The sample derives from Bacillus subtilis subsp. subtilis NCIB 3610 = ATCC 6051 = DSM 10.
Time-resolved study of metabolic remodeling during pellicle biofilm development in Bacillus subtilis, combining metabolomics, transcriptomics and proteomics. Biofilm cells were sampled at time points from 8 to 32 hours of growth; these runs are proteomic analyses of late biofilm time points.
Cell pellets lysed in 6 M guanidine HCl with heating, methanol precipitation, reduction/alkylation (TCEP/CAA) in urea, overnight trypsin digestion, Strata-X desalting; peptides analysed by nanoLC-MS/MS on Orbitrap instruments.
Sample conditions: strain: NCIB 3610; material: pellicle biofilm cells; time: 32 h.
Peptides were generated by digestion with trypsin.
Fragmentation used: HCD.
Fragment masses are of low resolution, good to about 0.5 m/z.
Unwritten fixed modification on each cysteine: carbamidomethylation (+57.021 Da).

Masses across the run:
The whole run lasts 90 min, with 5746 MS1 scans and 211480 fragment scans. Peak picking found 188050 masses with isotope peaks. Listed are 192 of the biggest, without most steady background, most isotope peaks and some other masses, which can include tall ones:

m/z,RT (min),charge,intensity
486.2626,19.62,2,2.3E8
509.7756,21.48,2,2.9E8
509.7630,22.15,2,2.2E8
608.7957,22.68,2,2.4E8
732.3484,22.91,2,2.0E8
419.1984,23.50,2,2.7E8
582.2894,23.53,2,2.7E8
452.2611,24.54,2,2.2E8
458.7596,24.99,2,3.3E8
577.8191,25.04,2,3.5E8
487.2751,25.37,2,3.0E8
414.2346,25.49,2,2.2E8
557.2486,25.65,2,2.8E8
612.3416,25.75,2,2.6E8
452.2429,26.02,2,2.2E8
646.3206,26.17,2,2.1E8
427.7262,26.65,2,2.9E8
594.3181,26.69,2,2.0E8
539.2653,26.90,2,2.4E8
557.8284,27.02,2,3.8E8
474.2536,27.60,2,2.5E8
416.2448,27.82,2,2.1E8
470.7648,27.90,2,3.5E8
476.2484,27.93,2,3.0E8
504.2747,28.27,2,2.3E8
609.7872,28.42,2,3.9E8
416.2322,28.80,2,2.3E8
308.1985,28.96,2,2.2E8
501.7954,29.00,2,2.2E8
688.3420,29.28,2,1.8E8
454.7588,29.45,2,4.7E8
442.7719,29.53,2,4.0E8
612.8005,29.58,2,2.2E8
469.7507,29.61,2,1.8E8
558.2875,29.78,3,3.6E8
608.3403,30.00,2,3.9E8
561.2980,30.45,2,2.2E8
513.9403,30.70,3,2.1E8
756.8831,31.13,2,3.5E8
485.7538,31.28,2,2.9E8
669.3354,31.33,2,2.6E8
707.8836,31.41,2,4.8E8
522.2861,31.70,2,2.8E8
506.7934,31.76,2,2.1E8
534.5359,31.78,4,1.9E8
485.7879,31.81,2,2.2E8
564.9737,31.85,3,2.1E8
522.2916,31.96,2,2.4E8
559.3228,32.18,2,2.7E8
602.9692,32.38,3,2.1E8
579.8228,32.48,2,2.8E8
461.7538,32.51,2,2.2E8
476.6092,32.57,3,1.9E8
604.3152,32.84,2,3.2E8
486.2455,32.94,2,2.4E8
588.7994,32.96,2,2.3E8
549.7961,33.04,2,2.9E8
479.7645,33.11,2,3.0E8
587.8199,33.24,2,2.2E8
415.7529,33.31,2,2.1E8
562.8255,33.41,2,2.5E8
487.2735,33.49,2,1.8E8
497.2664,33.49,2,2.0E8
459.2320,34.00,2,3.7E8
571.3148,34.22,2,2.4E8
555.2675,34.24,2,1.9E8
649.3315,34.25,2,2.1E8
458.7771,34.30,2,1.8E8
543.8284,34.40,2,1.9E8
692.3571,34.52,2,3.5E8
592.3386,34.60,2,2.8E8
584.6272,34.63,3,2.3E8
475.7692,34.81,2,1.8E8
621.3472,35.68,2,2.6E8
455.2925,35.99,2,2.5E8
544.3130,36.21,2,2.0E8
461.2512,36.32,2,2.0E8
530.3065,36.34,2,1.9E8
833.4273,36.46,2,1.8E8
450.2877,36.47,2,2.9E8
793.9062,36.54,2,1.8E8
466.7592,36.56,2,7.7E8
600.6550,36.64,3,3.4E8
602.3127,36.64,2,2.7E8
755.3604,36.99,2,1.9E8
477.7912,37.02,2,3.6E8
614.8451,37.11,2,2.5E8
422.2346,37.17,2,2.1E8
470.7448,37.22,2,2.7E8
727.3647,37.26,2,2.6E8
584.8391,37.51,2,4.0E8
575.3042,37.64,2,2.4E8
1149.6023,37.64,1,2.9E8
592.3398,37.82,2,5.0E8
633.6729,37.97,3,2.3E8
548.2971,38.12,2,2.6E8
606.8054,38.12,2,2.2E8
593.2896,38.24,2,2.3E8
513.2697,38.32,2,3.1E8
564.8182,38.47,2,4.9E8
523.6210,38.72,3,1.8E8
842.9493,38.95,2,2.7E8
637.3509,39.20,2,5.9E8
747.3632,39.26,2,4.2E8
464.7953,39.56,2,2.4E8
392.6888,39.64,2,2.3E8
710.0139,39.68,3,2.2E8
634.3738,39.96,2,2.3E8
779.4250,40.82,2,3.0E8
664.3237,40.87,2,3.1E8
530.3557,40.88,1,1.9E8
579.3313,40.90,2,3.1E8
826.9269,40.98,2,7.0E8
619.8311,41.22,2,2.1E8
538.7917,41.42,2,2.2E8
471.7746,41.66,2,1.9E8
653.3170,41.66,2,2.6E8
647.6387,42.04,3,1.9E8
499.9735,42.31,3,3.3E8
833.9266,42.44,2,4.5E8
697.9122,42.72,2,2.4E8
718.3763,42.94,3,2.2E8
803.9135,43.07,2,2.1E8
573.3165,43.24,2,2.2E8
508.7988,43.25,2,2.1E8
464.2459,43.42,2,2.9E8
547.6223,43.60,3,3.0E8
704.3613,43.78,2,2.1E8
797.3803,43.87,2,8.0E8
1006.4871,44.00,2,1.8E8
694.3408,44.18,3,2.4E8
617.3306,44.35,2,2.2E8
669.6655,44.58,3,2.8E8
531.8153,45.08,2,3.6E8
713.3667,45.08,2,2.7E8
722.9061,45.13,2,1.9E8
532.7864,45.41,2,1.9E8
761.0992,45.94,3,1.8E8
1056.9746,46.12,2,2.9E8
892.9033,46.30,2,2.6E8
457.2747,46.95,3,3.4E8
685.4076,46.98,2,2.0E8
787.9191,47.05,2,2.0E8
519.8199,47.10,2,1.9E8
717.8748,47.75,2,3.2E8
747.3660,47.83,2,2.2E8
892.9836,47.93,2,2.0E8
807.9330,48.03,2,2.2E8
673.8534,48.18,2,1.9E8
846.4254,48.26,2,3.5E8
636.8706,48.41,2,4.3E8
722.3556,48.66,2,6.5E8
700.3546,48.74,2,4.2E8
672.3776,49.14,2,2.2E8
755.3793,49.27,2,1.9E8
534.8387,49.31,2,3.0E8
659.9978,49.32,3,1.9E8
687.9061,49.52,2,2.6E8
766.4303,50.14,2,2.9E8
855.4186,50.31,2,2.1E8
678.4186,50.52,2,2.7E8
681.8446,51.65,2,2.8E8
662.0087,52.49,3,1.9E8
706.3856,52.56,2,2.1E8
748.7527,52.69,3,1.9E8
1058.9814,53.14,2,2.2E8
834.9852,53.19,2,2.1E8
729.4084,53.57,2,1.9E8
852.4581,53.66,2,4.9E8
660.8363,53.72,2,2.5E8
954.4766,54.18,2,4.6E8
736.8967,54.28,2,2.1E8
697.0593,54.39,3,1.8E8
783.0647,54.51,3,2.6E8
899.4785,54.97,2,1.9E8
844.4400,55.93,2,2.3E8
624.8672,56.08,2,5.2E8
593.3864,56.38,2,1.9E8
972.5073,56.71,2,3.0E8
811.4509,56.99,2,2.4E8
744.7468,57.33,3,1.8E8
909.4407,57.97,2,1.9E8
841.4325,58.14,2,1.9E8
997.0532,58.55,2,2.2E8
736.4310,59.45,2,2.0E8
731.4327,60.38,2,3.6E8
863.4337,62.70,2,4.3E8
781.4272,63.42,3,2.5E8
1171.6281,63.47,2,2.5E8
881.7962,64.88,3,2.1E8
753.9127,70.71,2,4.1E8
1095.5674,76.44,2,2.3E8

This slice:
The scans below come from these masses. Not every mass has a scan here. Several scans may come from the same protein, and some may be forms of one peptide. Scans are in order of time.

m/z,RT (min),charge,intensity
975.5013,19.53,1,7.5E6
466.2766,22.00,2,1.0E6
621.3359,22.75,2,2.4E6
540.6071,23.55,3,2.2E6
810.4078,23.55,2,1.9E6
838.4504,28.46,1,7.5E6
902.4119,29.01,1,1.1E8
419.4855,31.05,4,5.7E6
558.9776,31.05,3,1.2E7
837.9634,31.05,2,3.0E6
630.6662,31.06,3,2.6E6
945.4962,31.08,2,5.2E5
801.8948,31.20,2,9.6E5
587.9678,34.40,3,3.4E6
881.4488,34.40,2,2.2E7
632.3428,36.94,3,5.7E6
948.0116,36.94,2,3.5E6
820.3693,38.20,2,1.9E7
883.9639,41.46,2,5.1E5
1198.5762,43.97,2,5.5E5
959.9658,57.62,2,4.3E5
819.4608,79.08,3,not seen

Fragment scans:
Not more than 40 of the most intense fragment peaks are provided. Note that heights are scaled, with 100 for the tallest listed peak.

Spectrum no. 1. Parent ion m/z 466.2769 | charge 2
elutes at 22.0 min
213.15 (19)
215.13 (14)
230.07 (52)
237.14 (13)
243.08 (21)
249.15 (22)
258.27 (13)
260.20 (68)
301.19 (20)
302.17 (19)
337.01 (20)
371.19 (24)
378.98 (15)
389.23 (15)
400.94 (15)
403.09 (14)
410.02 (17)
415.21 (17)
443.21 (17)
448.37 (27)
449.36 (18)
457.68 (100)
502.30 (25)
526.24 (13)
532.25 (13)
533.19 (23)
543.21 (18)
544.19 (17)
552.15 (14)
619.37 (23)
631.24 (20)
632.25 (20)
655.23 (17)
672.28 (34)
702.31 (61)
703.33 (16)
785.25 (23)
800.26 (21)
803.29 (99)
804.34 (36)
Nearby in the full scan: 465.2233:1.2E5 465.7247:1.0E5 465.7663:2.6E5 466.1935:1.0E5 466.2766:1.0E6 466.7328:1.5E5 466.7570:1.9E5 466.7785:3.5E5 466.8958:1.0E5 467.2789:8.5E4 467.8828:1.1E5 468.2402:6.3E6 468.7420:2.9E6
Ion assignments: y2 +LK 260.20, y3 +E 389.23, y4 +I 502.30, y5 +E 631.24, y6 +A 702.31, y7 +T 803.29, b2 +KT 230.07, b3 +A 301.19, b5 +EI 543.21, b6 +E 672.28, y3-H2O 371.19, b5-NH3 526.24, b6-NH3 655.23, prec-H2O²⁺ 457.68, y6+i 703.33, y7+i 804.34
Best hit: KTAEIELK
Assignment confidence: very strong, 99%

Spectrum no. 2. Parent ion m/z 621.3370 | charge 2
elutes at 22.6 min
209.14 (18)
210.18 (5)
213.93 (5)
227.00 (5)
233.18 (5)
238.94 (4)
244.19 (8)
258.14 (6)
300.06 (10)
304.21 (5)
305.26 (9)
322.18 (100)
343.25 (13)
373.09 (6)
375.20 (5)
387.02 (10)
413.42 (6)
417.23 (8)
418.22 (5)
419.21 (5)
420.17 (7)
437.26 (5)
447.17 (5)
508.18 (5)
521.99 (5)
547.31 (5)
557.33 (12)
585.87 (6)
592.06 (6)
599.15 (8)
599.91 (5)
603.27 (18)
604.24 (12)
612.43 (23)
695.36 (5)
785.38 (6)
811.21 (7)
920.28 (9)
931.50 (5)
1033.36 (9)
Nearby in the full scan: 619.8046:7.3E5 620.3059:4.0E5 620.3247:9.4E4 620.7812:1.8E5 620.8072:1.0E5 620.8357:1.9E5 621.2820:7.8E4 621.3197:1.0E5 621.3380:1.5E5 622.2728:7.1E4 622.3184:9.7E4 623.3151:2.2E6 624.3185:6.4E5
Ion assignments: no assignments
Best hit: unidentified

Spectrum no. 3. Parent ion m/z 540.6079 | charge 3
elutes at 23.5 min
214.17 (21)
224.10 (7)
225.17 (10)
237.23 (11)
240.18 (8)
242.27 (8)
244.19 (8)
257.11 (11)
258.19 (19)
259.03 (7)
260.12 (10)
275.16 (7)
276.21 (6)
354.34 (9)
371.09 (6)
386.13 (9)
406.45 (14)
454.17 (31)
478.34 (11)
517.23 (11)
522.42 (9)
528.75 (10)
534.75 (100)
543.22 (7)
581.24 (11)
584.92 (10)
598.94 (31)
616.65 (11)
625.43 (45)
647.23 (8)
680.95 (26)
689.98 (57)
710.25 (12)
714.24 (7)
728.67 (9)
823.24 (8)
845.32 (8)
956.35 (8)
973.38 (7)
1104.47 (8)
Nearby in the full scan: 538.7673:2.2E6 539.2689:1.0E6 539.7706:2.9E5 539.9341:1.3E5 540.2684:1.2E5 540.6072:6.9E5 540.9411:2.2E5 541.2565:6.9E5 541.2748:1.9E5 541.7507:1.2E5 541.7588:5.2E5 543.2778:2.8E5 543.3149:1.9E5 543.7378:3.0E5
Ion assignments: y2 +QK 275.16, y3 +M 406.45, y10²⁺ 625.43, y11²⁺ +E 689.98, b2 +QI 242.27, y2-NH3 258.19, y10-H2O²⁺ 616.65, b2-NH3 225.17, b3-NH3 354.34, b8-H2O²⁺ 478.34, b10-H2O²⁺ 598.94, b12-H2O²⁺ 728.67, y8²⁺ or y4-NH3 517.23
Best hit: QIESERTELQMQK
Assignment confidence: very strong, 99%

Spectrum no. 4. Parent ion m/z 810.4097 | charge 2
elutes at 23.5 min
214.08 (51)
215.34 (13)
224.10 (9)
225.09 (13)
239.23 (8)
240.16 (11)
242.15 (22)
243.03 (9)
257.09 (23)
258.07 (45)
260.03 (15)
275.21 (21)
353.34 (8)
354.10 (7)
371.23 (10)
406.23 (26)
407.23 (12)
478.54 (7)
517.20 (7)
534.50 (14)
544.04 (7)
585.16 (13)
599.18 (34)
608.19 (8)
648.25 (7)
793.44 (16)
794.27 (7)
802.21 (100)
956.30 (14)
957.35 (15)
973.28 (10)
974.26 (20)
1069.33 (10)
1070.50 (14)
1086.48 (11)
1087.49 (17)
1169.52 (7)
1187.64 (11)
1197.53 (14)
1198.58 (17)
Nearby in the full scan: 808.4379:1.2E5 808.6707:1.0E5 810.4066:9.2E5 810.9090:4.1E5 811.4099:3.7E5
The same neutral mass as scan 3, at another charge and at about the same time. Recurring here: scan 3's b2, y2 and y3.
Ion assignments: y2 +QK 275.21, y3 +M 406.23, b2 +QI 242.15, b3 +E 371.23, b9 1086.48, b9²⁺ 544.04, y2-H2O 257.09, y2-NH3 258.07, b2-H2O 224.10, b2-NH3 225.09, b3-H2O 353.34, b10-NH3 1197.53, a2 214.08
Best hit: QIESERTELQMQK
Assignment confidence: very strong, 99%

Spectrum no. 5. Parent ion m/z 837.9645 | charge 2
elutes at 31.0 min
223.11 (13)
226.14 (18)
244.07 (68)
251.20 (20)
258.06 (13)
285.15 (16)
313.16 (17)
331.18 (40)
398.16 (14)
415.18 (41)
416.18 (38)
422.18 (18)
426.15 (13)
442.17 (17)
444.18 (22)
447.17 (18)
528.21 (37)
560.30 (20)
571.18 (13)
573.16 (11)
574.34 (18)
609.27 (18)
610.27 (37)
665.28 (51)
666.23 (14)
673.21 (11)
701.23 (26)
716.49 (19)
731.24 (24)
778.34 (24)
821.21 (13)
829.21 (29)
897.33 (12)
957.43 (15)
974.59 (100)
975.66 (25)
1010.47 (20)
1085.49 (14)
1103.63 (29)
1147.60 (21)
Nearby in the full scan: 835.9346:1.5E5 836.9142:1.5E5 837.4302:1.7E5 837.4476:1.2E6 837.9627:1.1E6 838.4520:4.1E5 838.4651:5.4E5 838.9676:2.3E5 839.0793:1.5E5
Ion assignments: y2 +PK 244.07, y4 +GN 415.18, y5 +I 528.21, y6 +H 665.28, y7 +I 778.34, y9 +PV 974.59, y10 +E 1103.63, b3 +KSD 331.18, b4 +I 444.18, b6 +QE 701.23, b8 +PV 897.33, b9 +I 1010.47, b10 +H 1147.60, b10²⁺ 574.34, b13²⁺ +IGN 716.49, y2-H2O 226.14, y4-NH3 398.16, b3-H2O 313.16, b4-H2O 426.15, a6 or y12²⁺ 673.21, prec-H2O²⁺ 829.21, y6+i 666.23, y9+i 975.66
Best hit: KSDIQEPVIHIGNPK
Assignment confidence: very strong, 99%

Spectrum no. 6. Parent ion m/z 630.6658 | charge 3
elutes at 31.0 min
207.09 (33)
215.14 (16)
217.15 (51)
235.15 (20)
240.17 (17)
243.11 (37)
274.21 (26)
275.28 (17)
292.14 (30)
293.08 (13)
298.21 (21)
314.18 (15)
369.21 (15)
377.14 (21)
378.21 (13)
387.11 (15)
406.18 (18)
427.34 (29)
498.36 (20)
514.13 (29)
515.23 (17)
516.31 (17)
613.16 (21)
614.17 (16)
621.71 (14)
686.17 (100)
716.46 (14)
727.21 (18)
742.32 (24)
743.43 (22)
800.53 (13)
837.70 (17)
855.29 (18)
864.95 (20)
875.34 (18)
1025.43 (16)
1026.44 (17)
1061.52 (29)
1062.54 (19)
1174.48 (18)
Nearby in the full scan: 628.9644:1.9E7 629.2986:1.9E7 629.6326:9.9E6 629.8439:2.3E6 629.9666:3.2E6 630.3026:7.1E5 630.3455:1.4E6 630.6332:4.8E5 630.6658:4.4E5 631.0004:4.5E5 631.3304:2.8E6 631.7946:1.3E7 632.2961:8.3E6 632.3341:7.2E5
Ion assignments: y8 875.34, y10 +SV 1061.52, y11 +I 1174.48, y16²⁺ 837.70, b5 516.31, b2 or y4²⁺ 217.15, y14²⁺ or b7 716.46, y10+i 1062.54
Best hit: SEIEGTVISVNQEAASKK
Assignment confidence: strong, 90%

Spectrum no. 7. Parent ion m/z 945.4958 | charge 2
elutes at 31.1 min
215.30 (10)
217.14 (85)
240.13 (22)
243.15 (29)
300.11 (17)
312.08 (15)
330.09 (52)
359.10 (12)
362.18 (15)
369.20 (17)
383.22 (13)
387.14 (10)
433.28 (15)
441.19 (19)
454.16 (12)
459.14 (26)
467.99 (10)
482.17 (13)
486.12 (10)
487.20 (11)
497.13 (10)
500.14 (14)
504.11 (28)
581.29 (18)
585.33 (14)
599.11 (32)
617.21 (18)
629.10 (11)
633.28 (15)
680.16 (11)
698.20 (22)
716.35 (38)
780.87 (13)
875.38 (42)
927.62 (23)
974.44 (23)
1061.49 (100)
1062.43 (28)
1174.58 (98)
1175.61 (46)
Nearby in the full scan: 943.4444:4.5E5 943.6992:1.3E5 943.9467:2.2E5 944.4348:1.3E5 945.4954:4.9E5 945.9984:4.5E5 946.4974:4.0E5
The same neutral mass as scan 6, in a different charge state and at about the same time. Shared peaks include that scan's y8, y10 and y11.
Ion assignments: y3 +SKK 362.18, y4 +A 433.28, y5 +A 504.11, y6 +E 633.28, y8 +NQ 875.38, y9 +V 974.44, y10 +S 1061.49, y11 +I 1174.58, y15²⁺ 780.87, b2 +SE 217.14, b3 +I 330.09, b4 +E 459.14, b6 +GT 617.21, y5-NH3 487.20, b3-H2O 312.08, b4-H2O 441.19, b6-H2O 599.11, b7-H2O 698.20, b7 or y14²⁺ 716.35, y10+i 1062.43, y11+i 1175.61
Best hit: SEIEGTVISVNQEAASKK
Assignment confidence: very strong, 99%

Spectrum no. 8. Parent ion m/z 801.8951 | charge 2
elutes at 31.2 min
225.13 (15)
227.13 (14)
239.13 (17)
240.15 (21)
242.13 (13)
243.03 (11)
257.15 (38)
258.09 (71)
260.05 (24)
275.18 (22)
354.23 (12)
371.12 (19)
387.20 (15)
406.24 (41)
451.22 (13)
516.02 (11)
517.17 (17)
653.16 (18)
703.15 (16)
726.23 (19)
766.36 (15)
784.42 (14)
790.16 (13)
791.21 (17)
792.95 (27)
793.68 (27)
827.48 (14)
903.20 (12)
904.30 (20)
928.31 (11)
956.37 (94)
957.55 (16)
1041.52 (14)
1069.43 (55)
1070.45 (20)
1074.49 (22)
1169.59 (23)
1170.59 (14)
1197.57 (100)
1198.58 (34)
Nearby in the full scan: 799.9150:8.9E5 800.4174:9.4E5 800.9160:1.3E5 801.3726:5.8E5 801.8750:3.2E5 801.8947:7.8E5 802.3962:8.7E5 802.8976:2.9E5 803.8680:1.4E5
Compared with scan 3, this peptide measures about 17.03 Da lighter. Shared peaks include scan 3's y2 and y3. Moved by the same mass: scan 3's b2 to 225.13.
Ion assignments: y2 +QK 275.18, y3 +M 406.24, b2 +(-17.03)-QI 225.13, b3 +E 354.23, b6 +SER 726.23, b7 +T 827.48, b8 +E 956.37, b9 +L 1069.43, b10 +Q 1197.57, y2-H2O 257.15, y2-NH3 258.09, a9 1041.52, a10 1169.59, y8²⁺ or y4-NH3 517.17, prec-H2O²⁺ 792.95, b8+i 957.55, b9+i 1070.45, b10+i 1198.58
Best hit: (-17.03)-QIESERTELQMQK
Assignment confidence: very strong, 99%

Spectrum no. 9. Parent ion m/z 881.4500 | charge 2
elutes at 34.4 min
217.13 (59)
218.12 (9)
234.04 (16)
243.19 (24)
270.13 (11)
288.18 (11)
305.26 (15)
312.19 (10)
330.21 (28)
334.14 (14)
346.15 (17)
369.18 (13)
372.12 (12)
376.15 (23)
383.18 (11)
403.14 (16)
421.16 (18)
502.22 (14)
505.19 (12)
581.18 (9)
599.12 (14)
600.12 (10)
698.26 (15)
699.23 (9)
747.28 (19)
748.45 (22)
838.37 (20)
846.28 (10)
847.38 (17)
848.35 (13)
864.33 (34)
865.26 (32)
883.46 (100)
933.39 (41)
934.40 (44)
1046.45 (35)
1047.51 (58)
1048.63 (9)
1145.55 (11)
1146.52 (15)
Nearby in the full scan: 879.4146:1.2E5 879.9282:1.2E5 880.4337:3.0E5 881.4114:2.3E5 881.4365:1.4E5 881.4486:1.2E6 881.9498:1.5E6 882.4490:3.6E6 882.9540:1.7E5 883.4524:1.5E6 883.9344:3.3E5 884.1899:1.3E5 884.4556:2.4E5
Against scan 6, this peptide measures about 128.09 Da lighter. Shifted by that mass: that scan's y8 to 747.28 (y7 here), y10 to 933.39 (y9 here), y11 to 1046.45 (y10 here).
Ion assignments: y2 +SK 234.04, y3 +A 305.26, y4 +A 376.15, y5 +E 505.19, y7 +NQ 747.28, y8 +V 846.28, y9 +S 933.39, y10 +I 1046.45, y11 +V 1145.55, y16²⁺ 838.37, b2 +SE 217.13, b3 +I 330.21, y3-NH3 288.18, b3-H2O 312.19, b6-H2O 599.12, b7-H2O 698.26
Best hit: SEIEGTVISVNQEAASK
Assignment confidence: very strong, 99%

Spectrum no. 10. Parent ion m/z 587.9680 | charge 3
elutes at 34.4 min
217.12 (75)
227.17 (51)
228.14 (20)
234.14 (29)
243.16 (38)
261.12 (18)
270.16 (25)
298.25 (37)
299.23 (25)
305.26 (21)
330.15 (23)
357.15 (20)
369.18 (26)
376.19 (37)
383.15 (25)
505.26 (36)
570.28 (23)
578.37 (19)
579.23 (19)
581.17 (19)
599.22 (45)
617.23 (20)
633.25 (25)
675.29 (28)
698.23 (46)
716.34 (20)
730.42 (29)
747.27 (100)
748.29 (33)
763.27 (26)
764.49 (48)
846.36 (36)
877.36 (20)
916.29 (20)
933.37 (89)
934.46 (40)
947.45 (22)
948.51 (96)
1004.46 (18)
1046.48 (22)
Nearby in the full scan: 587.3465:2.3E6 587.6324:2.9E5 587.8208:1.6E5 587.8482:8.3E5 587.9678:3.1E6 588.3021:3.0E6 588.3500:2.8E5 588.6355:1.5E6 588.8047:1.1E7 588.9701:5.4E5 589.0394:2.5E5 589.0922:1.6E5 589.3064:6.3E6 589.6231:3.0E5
Same neutral mass as scan 9, at another charge and at about the same time. The peaks in common include scan 9's y2, y3, y4, y5, y7, y8, y9 and y10.
Ion assignments: y2 +SK 234.14, y3 +A 305.26, y4 +A 376.19, y5 +E 505.26, y6 +Q 633.25, y7 +N 747.27, y8 +V 846.36, y9 +S 933.37, y10 +I 1046.48, b2 +SE 217.12, b3 +I 330.15, b6 +EGT 617.23, b7 +V 716.34, b9 +IS 916.29, b6-H2O 599.22, y7+i 748.29, y9+i 934.46
Best hit: SEIEGTVISVNQEAASK
Assignment confidence: very strong, 99%

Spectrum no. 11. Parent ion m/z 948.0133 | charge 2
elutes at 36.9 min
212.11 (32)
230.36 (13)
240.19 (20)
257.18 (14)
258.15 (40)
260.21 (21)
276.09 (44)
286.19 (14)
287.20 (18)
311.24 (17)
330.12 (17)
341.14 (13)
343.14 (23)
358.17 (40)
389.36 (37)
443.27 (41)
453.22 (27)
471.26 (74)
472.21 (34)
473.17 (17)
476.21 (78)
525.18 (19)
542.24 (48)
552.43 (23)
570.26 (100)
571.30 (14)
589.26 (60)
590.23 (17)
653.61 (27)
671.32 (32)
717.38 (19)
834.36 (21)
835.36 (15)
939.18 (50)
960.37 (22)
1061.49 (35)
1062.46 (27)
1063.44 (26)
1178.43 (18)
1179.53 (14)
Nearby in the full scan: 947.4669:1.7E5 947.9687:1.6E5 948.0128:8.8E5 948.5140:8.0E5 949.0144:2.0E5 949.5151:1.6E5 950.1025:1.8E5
Ion assignments: y2 +EK 276.09, y3 +L 389.36, y4 +S 476.21, y5 +L 589.26, y6 +Q 717.38, y8 +NE 960.37, y9 +T 1061.49, b3 +KGT 287.20, b4 +A 358.17, b5 +L 471.26, b6 +V 570.26, b7 +T 671.32, b8 +Y 834.36, b10²⁺ +TN 525.18, b11 +E 1178.43, b4-NH3 341.14, b5-H2O 453.22, b6-H2O 552.43, a4 330.12, a5 443.27, prec-H2O²⁺ 939.18, y5+i 590.23, y9+i 1062.46, b11+i 1179.53
Best hit: KGTALVTYTNEQLSLEK
Assignment confidence: very strong, 99%

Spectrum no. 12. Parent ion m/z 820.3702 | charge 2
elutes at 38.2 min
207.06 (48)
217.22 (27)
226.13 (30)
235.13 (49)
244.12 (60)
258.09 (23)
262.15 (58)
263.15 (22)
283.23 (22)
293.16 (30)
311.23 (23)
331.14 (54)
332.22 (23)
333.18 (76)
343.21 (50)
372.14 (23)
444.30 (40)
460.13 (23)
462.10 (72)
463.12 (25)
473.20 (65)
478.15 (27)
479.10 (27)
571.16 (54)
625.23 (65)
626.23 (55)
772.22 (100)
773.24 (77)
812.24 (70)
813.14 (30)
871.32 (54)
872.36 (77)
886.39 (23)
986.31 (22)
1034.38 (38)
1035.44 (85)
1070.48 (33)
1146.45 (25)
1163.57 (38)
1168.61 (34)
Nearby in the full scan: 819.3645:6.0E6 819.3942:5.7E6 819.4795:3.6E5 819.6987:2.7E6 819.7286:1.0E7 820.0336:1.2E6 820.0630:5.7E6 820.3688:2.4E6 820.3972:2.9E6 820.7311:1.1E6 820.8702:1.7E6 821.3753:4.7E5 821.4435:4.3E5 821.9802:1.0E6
Ion assignments: y2 +DK 262.15, y3 +A 333.18, y4 +E 462.10, y5 +Y 625.23, y6 +F 772.22, y7 +V 871.32, y8 +Y 1034.38, b2 +FS 235.13, b4 +NE 478.15, b2-H2O 217.22, b3-H2O 331.14, b4-H2O 460.13, a2 207.06, y4+i 463.12
Best hit: FSNEQYVFYEADK
Assignment confidence: very strong, 99%

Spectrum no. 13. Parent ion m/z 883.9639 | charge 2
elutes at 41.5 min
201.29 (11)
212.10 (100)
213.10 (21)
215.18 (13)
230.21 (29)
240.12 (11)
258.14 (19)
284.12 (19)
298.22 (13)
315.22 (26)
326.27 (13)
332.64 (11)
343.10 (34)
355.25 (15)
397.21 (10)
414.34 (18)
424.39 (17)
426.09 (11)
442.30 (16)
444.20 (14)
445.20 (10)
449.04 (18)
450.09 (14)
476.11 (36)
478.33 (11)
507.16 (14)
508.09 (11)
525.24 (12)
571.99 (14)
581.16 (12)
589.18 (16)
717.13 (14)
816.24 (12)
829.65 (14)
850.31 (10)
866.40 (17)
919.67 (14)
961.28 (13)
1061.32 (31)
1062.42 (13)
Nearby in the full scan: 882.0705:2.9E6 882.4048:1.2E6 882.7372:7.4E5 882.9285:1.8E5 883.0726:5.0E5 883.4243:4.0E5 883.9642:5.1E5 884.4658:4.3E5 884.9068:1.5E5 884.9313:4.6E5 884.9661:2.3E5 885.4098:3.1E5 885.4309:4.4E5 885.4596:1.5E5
Compared with scan 11, this peptide measures about 128.10 Da lighter. Recurring here: that scan's y4, y5, y6 and y9. Shifted by that mass: scan 11's b4 to 230.21 (b3 here), b5 to 343.10 (b4 here), b6 to 442.30 (b5 here).
Ion assignments: y4 476.11, y5 +L 589.18, y6 +Q 717.13, y9 +TNE 1061.32, b3 +GTA 230.21, b4 +L 343.10, b5 +V 442.30, b3-H2O 212.10, b6-H2O 525.24, y9+i 1062.42
Best hit: GTALVTYTNEQLSLEK
Assignment confidence: strong, 90%

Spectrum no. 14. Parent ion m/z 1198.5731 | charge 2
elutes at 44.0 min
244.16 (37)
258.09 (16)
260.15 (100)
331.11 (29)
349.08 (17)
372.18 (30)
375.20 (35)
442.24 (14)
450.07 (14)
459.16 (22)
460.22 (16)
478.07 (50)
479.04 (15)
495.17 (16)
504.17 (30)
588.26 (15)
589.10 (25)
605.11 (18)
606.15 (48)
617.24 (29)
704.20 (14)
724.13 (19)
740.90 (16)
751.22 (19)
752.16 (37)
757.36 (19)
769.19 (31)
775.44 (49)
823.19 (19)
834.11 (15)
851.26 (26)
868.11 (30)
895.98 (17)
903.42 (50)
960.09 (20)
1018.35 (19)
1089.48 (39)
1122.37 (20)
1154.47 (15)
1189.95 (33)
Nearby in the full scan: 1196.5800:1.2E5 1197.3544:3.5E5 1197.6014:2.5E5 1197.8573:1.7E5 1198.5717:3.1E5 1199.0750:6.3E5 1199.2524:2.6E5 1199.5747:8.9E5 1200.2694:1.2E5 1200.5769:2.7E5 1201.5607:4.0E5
Compared with scan 12, the neutral mass is about 756.41 Da heavier. Recurring here: scan 12's b4. Moved by the same mass: that scan's y2 to 1018.35 (y9 here), y3 to 1089.48 (y10 here).
Ion assignments: y2 +IK 260.15, y3 +D 375.20, y4 +E 504.17, y5 +L 617.24, y7 +GT 775.44, y8 +K 903.42, y9 +D 1018.35, y10 +A 1089.48, y15²⁺ 895.98, y16²⁺ +Q 960.09, b3 +FSN 349.08, b4 +E 478.07, b5 +Q 606.15, b6 +Y 769.19, y7-H2O 757.36, b3-H2O 331.11, b5-H2O 588.26, b5-NH3 589.10, b6-H2O 751.22, b6-NH3 752.16, b7-NH3 851.26, a4 450.07, prec-H2O²⁺ 1189.95, b4+i 479.04
Best hit: FSNEQYVFYEADKGTLEDIK
Assignment confidence: very strong, 99%

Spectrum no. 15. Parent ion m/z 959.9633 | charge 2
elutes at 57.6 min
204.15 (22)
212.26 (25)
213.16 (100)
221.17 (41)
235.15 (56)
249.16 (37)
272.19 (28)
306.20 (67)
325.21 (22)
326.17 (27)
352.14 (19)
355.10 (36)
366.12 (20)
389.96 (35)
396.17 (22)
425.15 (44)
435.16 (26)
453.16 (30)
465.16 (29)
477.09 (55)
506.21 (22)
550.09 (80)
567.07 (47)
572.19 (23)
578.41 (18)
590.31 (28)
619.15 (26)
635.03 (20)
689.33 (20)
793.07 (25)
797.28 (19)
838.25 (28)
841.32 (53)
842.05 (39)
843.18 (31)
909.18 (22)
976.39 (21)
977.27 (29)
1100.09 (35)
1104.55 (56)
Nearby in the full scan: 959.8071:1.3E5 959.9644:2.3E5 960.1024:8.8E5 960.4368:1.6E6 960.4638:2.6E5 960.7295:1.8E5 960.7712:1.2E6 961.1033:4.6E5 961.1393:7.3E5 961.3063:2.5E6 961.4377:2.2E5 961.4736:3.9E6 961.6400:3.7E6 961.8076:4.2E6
Ion assignments: y2 +PR 272.19, y7 838.25, b2 +TF 249.16, b3 +G 306.20, b4 +F 453.16, b6-H2O 619.15, a2 221.17, y3 or b4-H2O 435.16
Best hit: TFGFIAPFEAGNTMYPR
Assignment confidence: strong, 90%

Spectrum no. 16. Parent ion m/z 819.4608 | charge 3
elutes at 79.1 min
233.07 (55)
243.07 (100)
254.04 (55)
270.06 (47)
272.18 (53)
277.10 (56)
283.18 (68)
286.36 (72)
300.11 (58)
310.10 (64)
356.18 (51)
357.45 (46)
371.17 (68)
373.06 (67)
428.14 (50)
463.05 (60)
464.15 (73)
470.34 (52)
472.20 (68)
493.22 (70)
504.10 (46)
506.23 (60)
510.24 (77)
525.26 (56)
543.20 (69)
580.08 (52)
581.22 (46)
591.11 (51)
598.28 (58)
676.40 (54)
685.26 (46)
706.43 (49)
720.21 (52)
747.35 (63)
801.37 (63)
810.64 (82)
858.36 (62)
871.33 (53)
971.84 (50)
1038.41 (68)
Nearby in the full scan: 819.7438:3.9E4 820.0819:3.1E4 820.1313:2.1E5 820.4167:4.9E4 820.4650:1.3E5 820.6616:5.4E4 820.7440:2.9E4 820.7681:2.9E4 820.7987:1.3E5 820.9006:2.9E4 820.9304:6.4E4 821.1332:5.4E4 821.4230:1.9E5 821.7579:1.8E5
Ion assignments: no assignments
Best hit: unassigned

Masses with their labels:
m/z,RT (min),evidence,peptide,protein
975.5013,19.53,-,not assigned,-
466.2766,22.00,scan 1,KTAEIELK,yknX
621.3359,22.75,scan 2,not assigned,-
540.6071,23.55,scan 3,QIESERTELQMQK,yknX
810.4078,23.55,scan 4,QIESERTELQMQK,yknX
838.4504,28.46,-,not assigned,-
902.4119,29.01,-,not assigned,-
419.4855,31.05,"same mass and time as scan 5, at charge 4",KSDIQEPVIHIGNPK,yknX
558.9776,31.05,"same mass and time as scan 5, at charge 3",KSDIQEPVIHIGNPK,yknX
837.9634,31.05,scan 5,KSDIQEPVIHIGNPK,yknX
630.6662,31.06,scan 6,SEIEGTVISVNQEAASKK,yknX
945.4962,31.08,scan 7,SEIEGTVISVNQEAASKK,yknX
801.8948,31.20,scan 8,(-17.03)-QIESERTELQMQK,yknX
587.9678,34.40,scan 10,SEIEGTVISVNQEAASK,yknX
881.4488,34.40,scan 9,SEIEGTVISVNQEAASK,yknX
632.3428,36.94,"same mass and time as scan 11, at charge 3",KGTALVTYTNEQLSLEK,yknX
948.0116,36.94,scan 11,KGTALVTYTNEQLSLEK,yknX
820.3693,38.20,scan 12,FSNEQYVFYEADK,yknX
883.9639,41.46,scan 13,GTALVTYTNEQLSLEK,yknX
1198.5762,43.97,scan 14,FSNEQYVFYEADKGTLEDIK,yknX
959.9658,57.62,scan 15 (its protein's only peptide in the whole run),TFGFIAPFEAGNTMYPR,yydJ (rests on one peptide)
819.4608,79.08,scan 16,not assigned,-

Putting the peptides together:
- Scans 1, 3, 4, 5, 6, 7, 8, 9, 10, 11, 12, 13 and 14: 9 peptides of Putative efflux system component YknX (yknX, O31710). These scans cover residues 59-78, 87-103, 146-166 and 186-217 of its 377 residues.